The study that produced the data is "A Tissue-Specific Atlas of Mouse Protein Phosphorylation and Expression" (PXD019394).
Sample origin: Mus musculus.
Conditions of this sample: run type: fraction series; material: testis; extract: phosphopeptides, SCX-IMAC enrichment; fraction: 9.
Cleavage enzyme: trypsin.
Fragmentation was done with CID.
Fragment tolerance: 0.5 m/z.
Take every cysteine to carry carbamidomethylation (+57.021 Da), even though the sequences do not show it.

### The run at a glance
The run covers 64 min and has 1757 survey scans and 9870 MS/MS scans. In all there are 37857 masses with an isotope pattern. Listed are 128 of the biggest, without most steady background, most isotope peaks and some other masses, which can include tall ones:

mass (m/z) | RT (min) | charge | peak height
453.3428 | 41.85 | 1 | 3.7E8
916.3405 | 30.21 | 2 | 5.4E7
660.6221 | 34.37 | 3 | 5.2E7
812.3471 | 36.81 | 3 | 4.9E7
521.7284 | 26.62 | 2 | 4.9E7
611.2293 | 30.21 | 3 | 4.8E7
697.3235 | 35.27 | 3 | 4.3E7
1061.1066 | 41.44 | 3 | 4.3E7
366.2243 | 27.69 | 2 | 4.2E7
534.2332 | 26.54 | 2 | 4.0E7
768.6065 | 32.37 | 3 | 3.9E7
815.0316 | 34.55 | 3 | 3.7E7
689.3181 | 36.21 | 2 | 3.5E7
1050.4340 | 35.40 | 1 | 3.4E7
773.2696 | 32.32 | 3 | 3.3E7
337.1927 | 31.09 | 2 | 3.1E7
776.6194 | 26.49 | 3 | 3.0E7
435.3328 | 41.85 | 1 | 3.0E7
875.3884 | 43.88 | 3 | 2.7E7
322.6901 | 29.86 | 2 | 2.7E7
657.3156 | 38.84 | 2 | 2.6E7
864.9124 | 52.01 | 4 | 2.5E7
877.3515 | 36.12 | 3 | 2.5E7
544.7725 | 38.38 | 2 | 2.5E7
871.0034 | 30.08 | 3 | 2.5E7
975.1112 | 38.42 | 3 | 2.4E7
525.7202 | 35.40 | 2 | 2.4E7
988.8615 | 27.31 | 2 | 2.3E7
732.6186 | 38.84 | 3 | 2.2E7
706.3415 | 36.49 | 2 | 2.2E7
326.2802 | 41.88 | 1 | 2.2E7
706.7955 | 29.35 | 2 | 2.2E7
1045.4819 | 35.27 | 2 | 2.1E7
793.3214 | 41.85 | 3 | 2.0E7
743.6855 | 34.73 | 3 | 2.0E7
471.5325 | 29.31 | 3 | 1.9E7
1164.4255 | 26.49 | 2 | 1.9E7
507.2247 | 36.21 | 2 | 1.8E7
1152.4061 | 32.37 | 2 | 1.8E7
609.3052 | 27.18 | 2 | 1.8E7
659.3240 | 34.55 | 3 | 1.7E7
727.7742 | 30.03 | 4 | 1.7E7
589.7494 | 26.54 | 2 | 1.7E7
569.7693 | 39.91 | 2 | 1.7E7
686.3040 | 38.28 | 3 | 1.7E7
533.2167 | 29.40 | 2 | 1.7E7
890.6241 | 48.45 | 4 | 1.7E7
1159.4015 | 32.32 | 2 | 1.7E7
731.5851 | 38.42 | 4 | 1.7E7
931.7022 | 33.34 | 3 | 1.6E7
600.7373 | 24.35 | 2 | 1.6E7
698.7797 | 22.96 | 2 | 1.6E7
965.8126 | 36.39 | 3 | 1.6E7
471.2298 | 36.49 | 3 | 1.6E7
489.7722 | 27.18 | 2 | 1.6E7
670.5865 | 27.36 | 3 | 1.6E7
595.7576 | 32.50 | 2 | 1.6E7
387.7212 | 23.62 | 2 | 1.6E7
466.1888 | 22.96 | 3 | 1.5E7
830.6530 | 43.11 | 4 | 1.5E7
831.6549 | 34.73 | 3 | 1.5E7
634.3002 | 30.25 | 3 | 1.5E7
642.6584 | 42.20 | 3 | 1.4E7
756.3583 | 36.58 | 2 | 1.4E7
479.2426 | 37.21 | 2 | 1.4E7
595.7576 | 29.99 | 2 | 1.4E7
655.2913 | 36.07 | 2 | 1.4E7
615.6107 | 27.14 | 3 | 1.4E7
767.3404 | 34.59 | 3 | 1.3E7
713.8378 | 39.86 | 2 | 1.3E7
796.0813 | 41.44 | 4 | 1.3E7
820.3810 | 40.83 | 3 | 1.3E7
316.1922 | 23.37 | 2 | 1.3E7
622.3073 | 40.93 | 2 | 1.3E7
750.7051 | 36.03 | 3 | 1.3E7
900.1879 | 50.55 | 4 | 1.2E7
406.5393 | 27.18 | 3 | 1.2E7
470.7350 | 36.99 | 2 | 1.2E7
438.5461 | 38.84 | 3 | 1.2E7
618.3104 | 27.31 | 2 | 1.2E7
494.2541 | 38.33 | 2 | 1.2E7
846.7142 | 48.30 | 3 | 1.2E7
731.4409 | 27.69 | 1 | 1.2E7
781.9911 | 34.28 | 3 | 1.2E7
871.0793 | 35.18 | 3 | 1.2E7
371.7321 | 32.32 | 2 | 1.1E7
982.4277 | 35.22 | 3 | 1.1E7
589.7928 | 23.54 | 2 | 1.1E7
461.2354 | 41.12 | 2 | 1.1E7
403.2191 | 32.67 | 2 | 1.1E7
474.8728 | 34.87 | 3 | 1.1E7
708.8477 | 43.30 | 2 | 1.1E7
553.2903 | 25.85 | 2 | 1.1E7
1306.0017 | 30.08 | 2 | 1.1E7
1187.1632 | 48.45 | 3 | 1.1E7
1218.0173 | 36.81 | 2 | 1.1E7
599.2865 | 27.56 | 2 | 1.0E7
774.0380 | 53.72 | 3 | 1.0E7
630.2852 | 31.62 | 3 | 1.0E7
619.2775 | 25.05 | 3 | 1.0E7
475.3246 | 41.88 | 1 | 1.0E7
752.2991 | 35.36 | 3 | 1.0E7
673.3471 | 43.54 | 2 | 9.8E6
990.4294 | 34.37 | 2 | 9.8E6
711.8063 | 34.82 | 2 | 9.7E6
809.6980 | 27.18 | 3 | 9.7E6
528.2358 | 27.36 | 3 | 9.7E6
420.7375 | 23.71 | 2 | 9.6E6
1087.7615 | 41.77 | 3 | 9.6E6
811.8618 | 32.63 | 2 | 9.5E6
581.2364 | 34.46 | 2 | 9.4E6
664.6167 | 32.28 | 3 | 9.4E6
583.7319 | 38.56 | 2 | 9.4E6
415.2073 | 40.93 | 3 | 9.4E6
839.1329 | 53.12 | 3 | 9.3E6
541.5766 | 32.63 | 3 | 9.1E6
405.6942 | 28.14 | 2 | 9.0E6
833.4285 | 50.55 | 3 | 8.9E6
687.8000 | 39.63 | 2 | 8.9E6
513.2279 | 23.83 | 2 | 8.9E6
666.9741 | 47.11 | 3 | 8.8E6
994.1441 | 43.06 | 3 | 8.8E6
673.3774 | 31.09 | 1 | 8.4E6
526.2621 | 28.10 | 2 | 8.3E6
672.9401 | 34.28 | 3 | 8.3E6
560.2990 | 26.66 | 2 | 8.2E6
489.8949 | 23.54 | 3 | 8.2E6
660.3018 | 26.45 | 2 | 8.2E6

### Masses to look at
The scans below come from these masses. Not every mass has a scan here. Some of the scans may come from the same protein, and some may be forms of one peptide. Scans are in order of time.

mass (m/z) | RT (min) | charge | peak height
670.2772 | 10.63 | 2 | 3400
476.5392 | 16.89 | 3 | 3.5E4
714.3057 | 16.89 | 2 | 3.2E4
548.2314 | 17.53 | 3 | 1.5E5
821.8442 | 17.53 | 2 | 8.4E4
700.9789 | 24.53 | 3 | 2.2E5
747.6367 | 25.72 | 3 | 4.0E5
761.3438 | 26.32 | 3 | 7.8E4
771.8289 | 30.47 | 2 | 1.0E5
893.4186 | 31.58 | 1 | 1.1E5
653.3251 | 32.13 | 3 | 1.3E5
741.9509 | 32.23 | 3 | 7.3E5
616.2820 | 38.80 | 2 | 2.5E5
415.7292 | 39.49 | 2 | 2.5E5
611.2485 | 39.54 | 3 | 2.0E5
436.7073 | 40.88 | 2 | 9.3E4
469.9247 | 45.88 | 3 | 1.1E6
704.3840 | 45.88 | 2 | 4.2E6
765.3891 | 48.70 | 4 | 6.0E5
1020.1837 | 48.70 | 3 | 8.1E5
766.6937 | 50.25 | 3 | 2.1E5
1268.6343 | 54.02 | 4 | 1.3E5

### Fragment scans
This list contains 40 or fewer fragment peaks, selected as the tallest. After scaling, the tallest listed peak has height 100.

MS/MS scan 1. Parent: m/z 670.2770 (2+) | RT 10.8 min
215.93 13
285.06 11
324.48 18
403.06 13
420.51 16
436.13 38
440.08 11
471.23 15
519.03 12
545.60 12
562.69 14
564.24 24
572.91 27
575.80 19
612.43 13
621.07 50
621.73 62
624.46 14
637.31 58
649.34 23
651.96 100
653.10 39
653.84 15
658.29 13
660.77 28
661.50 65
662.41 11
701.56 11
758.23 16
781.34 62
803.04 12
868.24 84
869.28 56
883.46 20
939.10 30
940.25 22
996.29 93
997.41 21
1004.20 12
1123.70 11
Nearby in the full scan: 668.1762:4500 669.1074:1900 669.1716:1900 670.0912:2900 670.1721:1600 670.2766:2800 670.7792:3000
Labelled peaks: y9 996.29 | y7 868.24 | precursor-H2O(2+) 661.50 | y6 781.34 | y7+i 869.28 | y3 436.13 | y4 564.24 | y9+i 997.41 | b9-H2O 758.23 | y10(2+) 562.69 | b3 215.93
Call: SGAQGASGCQCTR
Posterior probability: 0.99
Source protein: RING finger protein 17 (Rnf17, Q99MV7)

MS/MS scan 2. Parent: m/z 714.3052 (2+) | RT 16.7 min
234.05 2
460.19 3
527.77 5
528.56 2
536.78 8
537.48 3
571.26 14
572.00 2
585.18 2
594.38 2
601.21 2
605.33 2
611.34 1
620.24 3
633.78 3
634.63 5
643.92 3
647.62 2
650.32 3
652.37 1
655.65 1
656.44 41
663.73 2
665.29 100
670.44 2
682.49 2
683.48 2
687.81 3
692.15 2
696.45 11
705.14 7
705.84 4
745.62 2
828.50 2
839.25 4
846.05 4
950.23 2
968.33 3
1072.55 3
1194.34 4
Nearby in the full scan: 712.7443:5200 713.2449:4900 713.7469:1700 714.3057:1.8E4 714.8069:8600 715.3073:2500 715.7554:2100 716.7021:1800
Labelled peaks: precursor-H3PO4(2+) 665.29 | y5-H2O or y10-H3PO4(2+) 571.26 | y9(2+) 536.78 | y9-H2O(2+) 527.77 | b7 839.25 | b10 1194.34 | y4 460.19 | y10(2+) 620.24 | b8 968.33 | y9 1072.55 | b8-H2O 950.23 | y11(2+) 663.73 | b6-H3PO4 585.18 | y2 234.05
Call: TSS(+79.97)PETREPESK
Posterior probability: 0.98
Source protein: Symplekin (Sympk, Q80X82)

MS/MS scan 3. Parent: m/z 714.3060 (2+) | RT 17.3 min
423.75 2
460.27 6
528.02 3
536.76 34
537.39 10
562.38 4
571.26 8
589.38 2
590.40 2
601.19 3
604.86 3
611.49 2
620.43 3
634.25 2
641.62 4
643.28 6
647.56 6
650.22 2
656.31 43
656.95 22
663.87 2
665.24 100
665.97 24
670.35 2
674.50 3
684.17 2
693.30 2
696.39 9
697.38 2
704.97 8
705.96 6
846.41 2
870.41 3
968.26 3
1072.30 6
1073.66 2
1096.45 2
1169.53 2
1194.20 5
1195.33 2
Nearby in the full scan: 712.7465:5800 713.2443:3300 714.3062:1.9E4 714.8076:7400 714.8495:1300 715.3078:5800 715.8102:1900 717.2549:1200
Same precursor as scan 2. Recurring here: that scan's b8, b10, y4, y9, y9(2+), y10(2+) and y11(2+).
Labelled peaks: precursor-H3PO4(2+) 665.24 | y9(2+) 536.76 | y4 460.27 | y9 1072.30 | b10 1194.20 | b8 968.26 | y10(2+) 620.43 | b8-H3PO4 870.41 | y5 589.38 | y11(2+) 663.87 | b10-H3PO4 1096.45 | b10+i 1195.33
Call: TSS(+79.97)PETREPESK
Posterior probability: 0.95
Source protein: Symplekin (Sympk, Q80X82)

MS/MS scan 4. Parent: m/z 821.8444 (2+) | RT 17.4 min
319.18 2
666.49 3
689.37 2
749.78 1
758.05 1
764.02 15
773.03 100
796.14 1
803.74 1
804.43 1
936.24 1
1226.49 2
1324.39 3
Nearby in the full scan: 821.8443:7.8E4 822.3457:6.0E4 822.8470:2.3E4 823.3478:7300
Labelled peaks: precursor-H3PO4(2+) 773.03 | y13(2+) 666.49 | b13 1324.39 | y7 689.37 | b13-H3PO4 1226.49 | y3 319.18 | b9-H2O 936.24
Call: SGS(+79.97)REQAGTPASDGSR
Posterior probability: 0.70
Close rivals: S(+79.97)GSREQAGTPASDGSR [0.15]; SGSREQAGT(+79.97)PASDGSR [0.05]
The site of the modification is ambiguous.
Source protein: Junction-mediating and -regulatory protein (Jmy, Q9QXM1)

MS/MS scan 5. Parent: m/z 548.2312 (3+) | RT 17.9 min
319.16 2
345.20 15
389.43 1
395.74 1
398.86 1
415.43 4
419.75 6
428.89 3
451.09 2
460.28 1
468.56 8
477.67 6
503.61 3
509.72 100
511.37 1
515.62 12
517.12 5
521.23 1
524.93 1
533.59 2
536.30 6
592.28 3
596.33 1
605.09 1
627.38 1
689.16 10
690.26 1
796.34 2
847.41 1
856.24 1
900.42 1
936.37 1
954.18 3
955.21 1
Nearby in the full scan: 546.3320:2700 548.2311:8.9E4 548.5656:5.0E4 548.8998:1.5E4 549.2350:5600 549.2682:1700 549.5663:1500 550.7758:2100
Labelled peaks: y7(2+) 345.20 | precursor-H3PO4(3+) 515.62 | y7 689.16 | b10-H2O(2+) 517.12 | y9-H2O(2+) 415.43 | y6 592.28 | b9-H3PO4(2+) 428.89 | y9 847.41 | y7+i 690.26
Call: S(+79.97)GSREQAGTPASDGSR
Posterior probability: 0.50
Close rivals: SGS(+79.97)REQAGTPASDGSR [0.45]
The site of the modification is ambiguous.
Source protein: Junction-mediating and -regulatory protein (Jmy, Q9QXM1)

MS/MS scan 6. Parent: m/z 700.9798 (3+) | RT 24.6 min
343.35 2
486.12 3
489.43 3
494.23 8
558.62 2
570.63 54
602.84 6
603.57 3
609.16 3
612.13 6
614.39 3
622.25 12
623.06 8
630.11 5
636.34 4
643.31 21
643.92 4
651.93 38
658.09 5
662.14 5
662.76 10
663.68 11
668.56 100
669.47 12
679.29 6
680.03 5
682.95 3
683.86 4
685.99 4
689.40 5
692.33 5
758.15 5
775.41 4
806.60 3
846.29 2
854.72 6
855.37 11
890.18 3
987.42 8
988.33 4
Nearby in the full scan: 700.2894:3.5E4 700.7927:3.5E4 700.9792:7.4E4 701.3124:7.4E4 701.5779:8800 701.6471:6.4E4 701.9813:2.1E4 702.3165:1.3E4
Labelled peaks: precursor-H3PO4(3+) 668.56 | y15(3+) 570.63 | y10(2+) 622.25 | y15(2+) 855.37 | b12(2+) 663.68 | y8 987.42 | y11(2+) 680.03 | y8+i 988.33 | y6 775.41 | y14(2+) 806.60
Call: (-17.03)-QNS(+79.97)PPVGDKKPDQEQNEK
Posterior probability: 0.99
Source protein: ATPase family AAA domain-containing protein 2 (Atad2, Q8CDM1)

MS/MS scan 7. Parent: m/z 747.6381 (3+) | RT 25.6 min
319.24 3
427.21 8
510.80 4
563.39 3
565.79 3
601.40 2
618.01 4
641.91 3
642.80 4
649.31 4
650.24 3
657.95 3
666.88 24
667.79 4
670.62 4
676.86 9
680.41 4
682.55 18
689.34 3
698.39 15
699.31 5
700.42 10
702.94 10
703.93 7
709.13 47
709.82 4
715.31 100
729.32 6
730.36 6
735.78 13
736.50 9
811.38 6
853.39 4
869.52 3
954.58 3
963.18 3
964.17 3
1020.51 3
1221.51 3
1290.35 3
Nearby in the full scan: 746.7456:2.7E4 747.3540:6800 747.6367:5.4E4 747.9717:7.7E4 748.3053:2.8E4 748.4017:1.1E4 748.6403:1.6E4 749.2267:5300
Labelled peaks: precursor-H3PO4(3+) 715.31 | y19(3+) 709.13 | y12(2+) 666.88 | y19-H3PO4(3+) 676.86 | y8(2+) 427.21 | b8-H3PO4 811.38 | y17(3+) 642.80 | y12-H3PO4(2+) 618.01 | y18(3+) 680.41 | y8 853.39 | y9(2+) 510.80 | y12-H2O(2+) 657.95 | y3 319.24 | y10-H2O(2+) 565.79 | b11 1221.51 | y9 1020.51 | y15(2+) 869.52
Call: DSLSTHTS(+79.97)PSQS(+79.97)PNSVHGSR
Posterior probability: 0.30
Close rivals: DSLS(+79.97)THTSPSQS(+79.97)PNSVHGSR [0.25]; DS(+79.97)LSTHTSPSQS(+79.97)PNSVHGSR [0.10]; DSLST(+79.97)HTSPSQS(+79.97)PNSVHGSR [0.10]
The site of the modification is ambiguous.
Source protein: Rabenosyn-5 (Rbsn, Q80Y56), if the peptide is right

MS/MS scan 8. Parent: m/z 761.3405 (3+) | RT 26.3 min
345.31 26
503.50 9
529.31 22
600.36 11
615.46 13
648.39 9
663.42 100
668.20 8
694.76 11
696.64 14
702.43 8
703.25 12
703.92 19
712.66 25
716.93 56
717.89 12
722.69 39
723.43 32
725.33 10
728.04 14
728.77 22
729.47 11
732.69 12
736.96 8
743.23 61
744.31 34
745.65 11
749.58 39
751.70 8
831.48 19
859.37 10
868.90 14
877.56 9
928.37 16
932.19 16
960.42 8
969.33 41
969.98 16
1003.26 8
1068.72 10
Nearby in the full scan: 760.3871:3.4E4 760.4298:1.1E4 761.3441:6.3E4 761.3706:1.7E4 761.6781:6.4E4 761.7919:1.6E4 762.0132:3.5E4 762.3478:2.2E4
Labelled peaks: y20(2+) 969.33 | b16-H3PO4(2+) 749.58 | b3 345.31 | y5 529.31 | y9 831.48 | y13(2+) 615.46 | y22(3+) 732.69 | y6 600.36 | b22(2+) 1068.72 | b18(2+) 877.56 | y20-H2O(2+) 960.42
Call: SEKPAQSASS(+79.97)PEATSGSAGPVEK
Posterior probability: 0.55
Close rivals: SEKPAQSAS(+79.97)SPEATSGSAGPVEK [0.20]; SEKPAQS(+79.97)ASSPEATSGSAGPVEK [0.15]
The site of the modification is ambiguous.
Source protein: Histone-lysine N-methyltransferase NSD3 (Nsd3, Q6P2L6)

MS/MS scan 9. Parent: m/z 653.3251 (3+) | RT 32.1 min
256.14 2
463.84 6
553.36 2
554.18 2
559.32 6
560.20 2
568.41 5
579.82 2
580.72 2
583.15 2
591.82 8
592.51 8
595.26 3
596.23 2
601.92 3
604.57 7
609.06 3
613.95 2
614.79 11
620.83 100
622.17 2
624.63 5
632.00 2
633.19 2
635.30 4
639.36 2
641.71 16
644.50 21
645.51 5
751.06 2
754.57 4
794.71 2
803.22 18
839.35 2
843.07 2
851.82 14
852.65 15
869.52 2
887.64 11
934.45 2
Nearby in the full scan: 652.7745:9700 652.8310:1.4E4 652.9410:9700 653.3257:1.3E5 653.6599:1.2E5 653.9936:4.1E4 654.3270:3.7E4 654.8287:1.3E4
Labelled peaks: precursor-H3PO4(3+) 620.83 | y16-H3PO4(2+) or y15(2+) 803.22 | y16(2+) 851.82 | y17(2+) 887.64 | y9(2+) 463.84 | y16(3+) 568.41 | y15-H3PO4(2+) 754.57 | b12(2+) 609.06 | b6 554.18 | b10-H3PO4 934.45
Call: SPAPSNPTLS(+79.97)PSTPAKTPK
Posterior probability: 0.50
Close rivals: SPAPS(+79.97)NPTLSPSTPAKTPK [0.15]; SPAPSNPT(+79.97)LSPSTPAKTPK [0.15]; SPAPSNPTLSPSTPAKT(+79.97)PK [0.05]
The site of the modification is ambiguous.
Source protein: Myb-binding protein 1A (Mybbp1a, Q7TPV4)

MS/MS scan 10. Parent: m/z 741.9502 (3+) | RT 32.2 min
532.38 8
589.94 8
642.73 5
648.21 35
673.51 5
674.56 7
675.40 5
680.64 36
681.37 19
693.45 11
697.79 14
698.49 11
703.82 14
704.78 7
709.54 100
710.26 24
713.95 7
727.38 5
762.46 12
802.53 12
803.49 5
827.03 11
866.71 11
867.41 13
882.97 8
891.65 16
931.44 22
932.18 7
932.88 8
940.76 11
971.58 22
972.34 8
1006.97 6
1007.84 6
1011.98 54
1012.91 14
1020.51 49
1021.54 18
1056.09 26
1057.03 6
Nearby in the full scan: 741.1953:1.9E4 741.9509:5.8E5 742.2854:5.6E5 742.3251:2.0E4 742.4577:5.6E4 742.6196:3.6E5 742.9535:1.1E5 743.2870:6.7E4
Labelled peaks: precursor-H3PO4(3+) 709.54 | y17(2+) 1020.51 | y17(3+) 680.64 | y17-H3PO4(3+) 648.21 | y18(2+) 1056.09 | y17-H3PO4(2+) 971.58 | y16-H3PO4(2+) 891.65 | b12-H3PO4(2+) or y13-H3PO4(2+) 697.79 | b13-H3PO4(2+) or y14-H3PO4(2+) 762.46 | b13-H2O(2+) or y14-H2O(2+) 802.53 | y15-H3PO4(2+) 827.03 | y16(2+) 940.76 | y11(2+) 589.94 | y10(2+) or b9-H3PO4(2+) 532.38 | b16(2+) 932.88 | y18-H3PO4(2+) 1006.97
Call: IACEEEFS(+79.97)DSDEEGEGGRK
Posterior probability: 0.80
Close rivals: IACEEEFSDS(+79.97)DEEGEGGRK [0.20]
The site of the modification is ambiguous.
Source protein: Histone deacetylase 1 (Hdac1, O09106)

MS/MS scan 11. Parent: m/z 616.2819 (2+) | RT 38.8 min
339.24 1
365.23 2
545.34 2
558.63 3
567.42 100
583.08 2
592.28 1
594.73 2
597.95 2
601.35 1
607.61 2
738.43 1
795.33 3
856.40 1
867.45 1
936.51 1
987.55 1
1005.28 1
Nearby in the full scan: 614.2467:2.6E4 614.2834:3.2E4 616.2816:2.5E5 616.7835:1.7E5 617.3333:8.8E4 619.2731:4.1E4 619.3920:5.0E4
Labelled peaks: precursor-H3PO4(2+) 567.42 | y7 795.33 | precursor-H2O(2+) 607.61 | y3 365.23 | b7 867.45 | b8-H3PO4 856.40 | b3-H3PO4 339.24 | b9-H3PO4 987.55
Call: RLS(+79.97)GEMISMK
Posterior probability: 0.99
Source protein: Potassium channel subfamily K member 13 (Kcnk13, Q8R1P5)

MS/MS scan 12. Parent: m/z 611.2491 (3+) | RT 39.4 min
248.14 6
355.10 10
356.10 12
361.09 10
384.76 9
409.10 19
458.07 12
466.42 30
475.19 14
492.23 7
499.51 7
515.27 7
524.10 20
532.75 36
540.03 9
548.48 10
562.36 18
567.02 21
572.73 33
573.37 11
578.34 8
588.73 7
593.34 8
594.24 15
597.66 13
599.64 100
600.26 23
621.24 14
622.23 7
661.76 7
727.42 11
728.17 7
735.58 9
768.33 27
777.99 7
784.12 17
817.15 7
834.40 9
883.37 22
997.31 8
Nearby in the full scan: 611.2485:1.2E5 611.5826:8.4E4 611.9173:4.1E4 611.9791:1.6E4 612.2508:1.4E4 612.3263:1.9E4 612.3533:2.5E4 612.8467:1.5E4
Labelled peaks: b10(2+) 532.75 | b9-H2O(2+) 466.42 | y6 768.33 | y7 883.37 | b10-NH3(2+) or b10-H2O(2+) 524.10 | b8-H2O(2+) 409.10 | y5 621.24 | b9(2+) or y4-NH3 475.19 | b13-H2O(2+) 727.42 | y3 361.09 | y6(2+) 384.76 | b15-H2O(2+) 834.40 | y8 997.31 | y8(2+) 499.51 | y5+i 622.23 | b12-H2O(2+) 661.76 | b8-H2O 817.15 | b7 777.99 | y4 492.23 | y2 248.14
Call: S(+79.97)QHSSGNGNDFEMITK
Posterior probability: 0.40
Close rivals: SQHS(+79.97)SGNGNDFEMITK [0.35]; SQHSS(+79.97)GNGNDFEMITK [0.25]
The site of the modification is ambiguous.
Source protein: Translocation protein SEC62 (Sec62, Q8BU14)

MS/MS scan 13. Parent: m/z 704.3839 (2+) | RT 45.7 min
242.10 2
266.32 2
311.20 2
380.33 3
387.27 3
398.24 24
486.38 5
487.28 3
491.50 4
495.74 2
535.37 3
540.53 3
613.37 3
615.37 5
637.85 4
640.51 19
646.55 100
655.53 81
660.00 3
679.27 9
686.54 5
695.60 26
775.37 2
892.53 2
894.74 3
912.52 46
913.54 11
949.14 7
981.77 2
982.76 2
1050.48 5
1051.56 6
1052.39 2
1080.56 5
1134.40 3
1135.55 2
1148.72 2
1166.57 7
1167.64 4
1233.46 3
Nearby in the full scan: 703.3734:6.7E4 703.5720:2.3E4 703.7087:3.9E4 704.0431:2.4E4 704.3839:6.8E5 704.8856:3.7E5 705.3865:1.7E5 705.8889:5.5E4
Labelled peaks: precursor-H3PO4(2+) 655.53 | y8 912.52 | precursor-H2O(2+) 695.60 | b4-H3PO4 398.24 | y11(2+) 640.51 | y8+i 913.54 | y10 1166.57 | y4 486.38 | y5 615.37 | y10+i 1167.64 | y9-H3PO4(2+) 491.50 | y3 387.27 | b3-H2O 311.20 | b7-H2O 775.37 | b2 242.10
Call: KLSS(+79.97)PLSEVIVR
Posterior probability: 0.95
Source protein: DNA topoisomerase 2-binding protein 1 (Topbp1, Q6ZQF0)

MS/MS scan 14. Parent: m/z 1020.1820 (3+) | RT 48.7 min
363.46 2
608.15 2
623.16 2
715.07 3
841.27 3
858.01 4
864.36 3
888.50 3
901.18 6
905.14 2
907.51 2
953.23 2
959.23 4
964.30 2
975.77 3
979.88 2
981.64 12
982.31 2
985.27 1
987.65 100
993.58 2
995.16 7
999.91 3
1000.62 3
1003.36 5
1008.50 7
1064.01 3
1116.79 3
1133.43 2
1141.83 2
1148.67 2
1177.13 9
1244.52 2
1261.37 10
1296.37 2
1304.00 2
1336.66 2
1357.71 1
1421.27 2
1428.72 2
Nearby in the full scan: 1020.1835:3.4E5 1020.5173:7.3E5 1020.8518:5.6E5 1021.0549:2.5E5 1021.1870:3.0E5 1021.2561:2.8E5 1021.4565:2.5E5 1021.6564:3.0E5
Labelled peaks: precursor-H3PO4(3+) 987.65 | y24(2+) 1261.37 | y22(2+) 1177.13 | y9 1003.36 | y10 1116.79 | y20(2+) 1064.01 | y19(2+) 999.91 | y24(3+) 841.27 | y13(2+) 715.07 | y8 888.50 | y11 1244.52 | b19-H3PO4(2+) 979.88 | b11-H3PO4 1148.67 | b25-H3PO4(2+) 1336.66 | y13 1428.72 | b6-H3PO4 608.15 | y12 1357.71
Call: LQES(+79.97)PAPEKGEVLGDALQLDTLKQEAAK
Posterior probability: 0.90
Source protein: Nuclear mitotic apparatus protein 1 (Numa1, E9Q7G0)

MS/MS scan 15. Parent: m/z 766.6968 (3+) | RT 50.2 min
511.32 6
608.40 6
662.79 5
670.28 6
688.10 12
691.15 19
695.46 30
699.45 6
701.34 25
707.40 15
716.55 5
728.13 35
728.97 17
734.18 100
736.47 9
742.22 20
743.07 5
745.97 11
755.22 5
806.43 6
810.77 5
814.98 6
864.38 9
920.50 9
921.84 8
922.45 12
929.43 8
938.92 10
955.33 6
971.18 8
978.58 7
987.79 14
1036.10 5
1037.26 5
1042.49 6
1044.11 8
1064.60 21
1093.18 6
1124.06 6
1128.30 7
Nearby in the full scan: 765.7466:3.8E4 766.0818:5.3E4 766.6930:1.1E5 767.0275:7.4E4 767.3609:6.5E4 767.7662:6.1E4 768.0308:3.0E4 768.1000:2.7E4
Labelled peaks: precursor-H3PO4(3+) 734.18 | y17(3+) 695.46 | y11(2+) 688.10 | y7 922.45 | y14(2+) 864.38 | y15(2+) 921.84 | y16-H3PO4(2+) 929.43 | b17-H3PO4(2+) 971.18 | y18-H3PO4(2+) 1044.11 | y16(2+) 978.58 | y18(2+) 1093.18 | y13(2+) 814.98 | b16(2+) 955.33 | y17(2+) 1042.49 | b6 670.28 | b14-H3PO4(2+) 755.22
Call: ITKLDVSS(+79.97)VAS(+79.97)DTERFELK
Posterior probability: 0.35
Close rivals: ITKLDVS(+79.97)SVAS(+79.97)DTERFELK [0.35]; ITKLDVS(+79.97)S(+79.97)VASDTERFELK [0.25]
The site of the modification is ambiguous.
Source protein: Lipopolysaccharide-responsive and beige-like anchor protein (Lrba, Q9ESE1)

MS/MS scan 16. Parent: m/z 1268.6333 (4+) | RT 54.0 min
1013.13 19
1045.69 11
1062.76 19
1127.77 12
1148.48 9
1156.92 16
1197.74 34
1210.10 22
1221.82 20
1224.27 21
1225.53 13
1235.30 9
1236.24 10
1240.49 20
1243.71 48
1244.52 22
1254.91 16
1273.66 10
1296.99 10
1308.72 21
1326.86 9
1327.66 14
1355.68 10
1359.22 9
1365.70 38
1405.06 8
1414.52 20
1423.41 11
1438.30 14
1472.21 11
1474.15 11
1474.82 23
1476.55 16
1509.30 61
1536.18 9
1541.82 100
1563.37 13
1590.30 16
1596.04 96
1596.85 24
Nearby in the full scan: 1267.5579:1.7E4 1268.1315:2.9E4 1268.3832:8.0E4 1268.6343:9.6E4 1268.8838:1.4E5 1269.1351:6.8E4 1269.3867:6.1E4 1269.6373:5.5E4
Labelled peaks: no assignments
Call: unassigned

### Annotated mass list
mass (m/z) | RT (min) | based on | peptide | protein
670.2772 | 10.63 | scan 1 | SGAQGASGCQCTR | Rnf17
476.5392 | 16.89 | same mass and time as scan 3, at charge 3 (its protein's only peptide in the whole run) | TSS(+79.97)PETREPESK | Sympk (rests on one peptide)
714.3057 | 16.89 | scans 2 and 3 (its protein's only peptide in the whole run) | TSS(+79.97)PETREPESK | Sympk (rests on one peptide)
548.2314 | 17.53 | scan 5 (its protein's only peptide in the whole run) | S(+79.97)GSREQAGTPASDGSR (site uncertain) | Jmy (rests on one peptide)
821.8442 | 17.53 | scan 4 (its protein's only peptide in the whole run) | SGS(+79.97)REQAGTPASDGSR (site uncertain) | Jmy (rests on one peptide)
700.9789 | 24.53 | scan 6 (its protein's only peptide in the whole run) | (-17.03)-QNS(+79.97)PPVGDKKPDQEQNEK | Atad2 (rests on one peptide)
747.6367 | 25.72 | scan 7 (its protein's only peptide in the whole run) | DSLSTHTS(+79.97)PSQS(+79.97)PNSVHGSR (only a guess) | Rbsn, if the peptide is right (rests on one peptide)
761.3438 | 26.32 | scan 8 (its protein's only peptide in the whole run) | SEKPAQSASS(+79.97)PEATSGSAGPVEK (site uncertain) | Nsd3 (rests on one peptide)
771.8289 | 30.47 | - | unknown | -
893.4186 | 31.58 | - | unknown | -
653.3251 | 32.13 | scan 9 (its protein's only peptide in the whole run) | SPAPSNPTLS(+79.97)PSTPAKTPK (site uncertain) | Mybbp1a (rests on one peptide)
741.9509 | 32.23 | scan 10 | IACEEEFS(+79.97)DSDEEGEGGRK (site uncertain) | Hdac1
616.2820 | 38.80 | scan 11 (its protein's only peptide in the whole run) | RLS(+79.97)GEMISMK | Kcnk13 (rests on one peptide)
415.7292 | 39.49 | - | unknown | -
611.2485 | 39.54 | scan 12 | S(+79.97)QHSSGNGNDFEMITK (site uncertain) | Sec62
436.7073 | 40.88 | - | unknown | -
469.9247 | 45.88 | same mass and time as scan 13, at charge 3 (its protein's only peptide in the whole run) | KLSS(+79.97)PLSEVIVR | Topbp1 (rests on one peptide)
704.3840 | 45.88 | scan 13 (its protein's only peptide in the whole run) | KLSS(+79.97)PLSEVIVR | Topbp1 (rests on one peptide)
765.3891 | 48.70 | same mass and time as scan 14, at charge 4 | LQES(+79.97)PAPEKGEVLGDALQLDTLKQEAAK | Numa1
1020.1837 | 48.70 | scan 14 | LQES(+79.97)PAPEKGEVLGDALQLDTLKQEAAK | Numa1
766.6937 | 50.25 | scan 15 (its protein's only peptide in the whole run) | ITKLDVSS(+79.97)VAS(+79.97)DTERFELK (site uncertain) | Lrba (rests on one peptide)
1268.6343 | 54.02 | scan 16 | unknown | -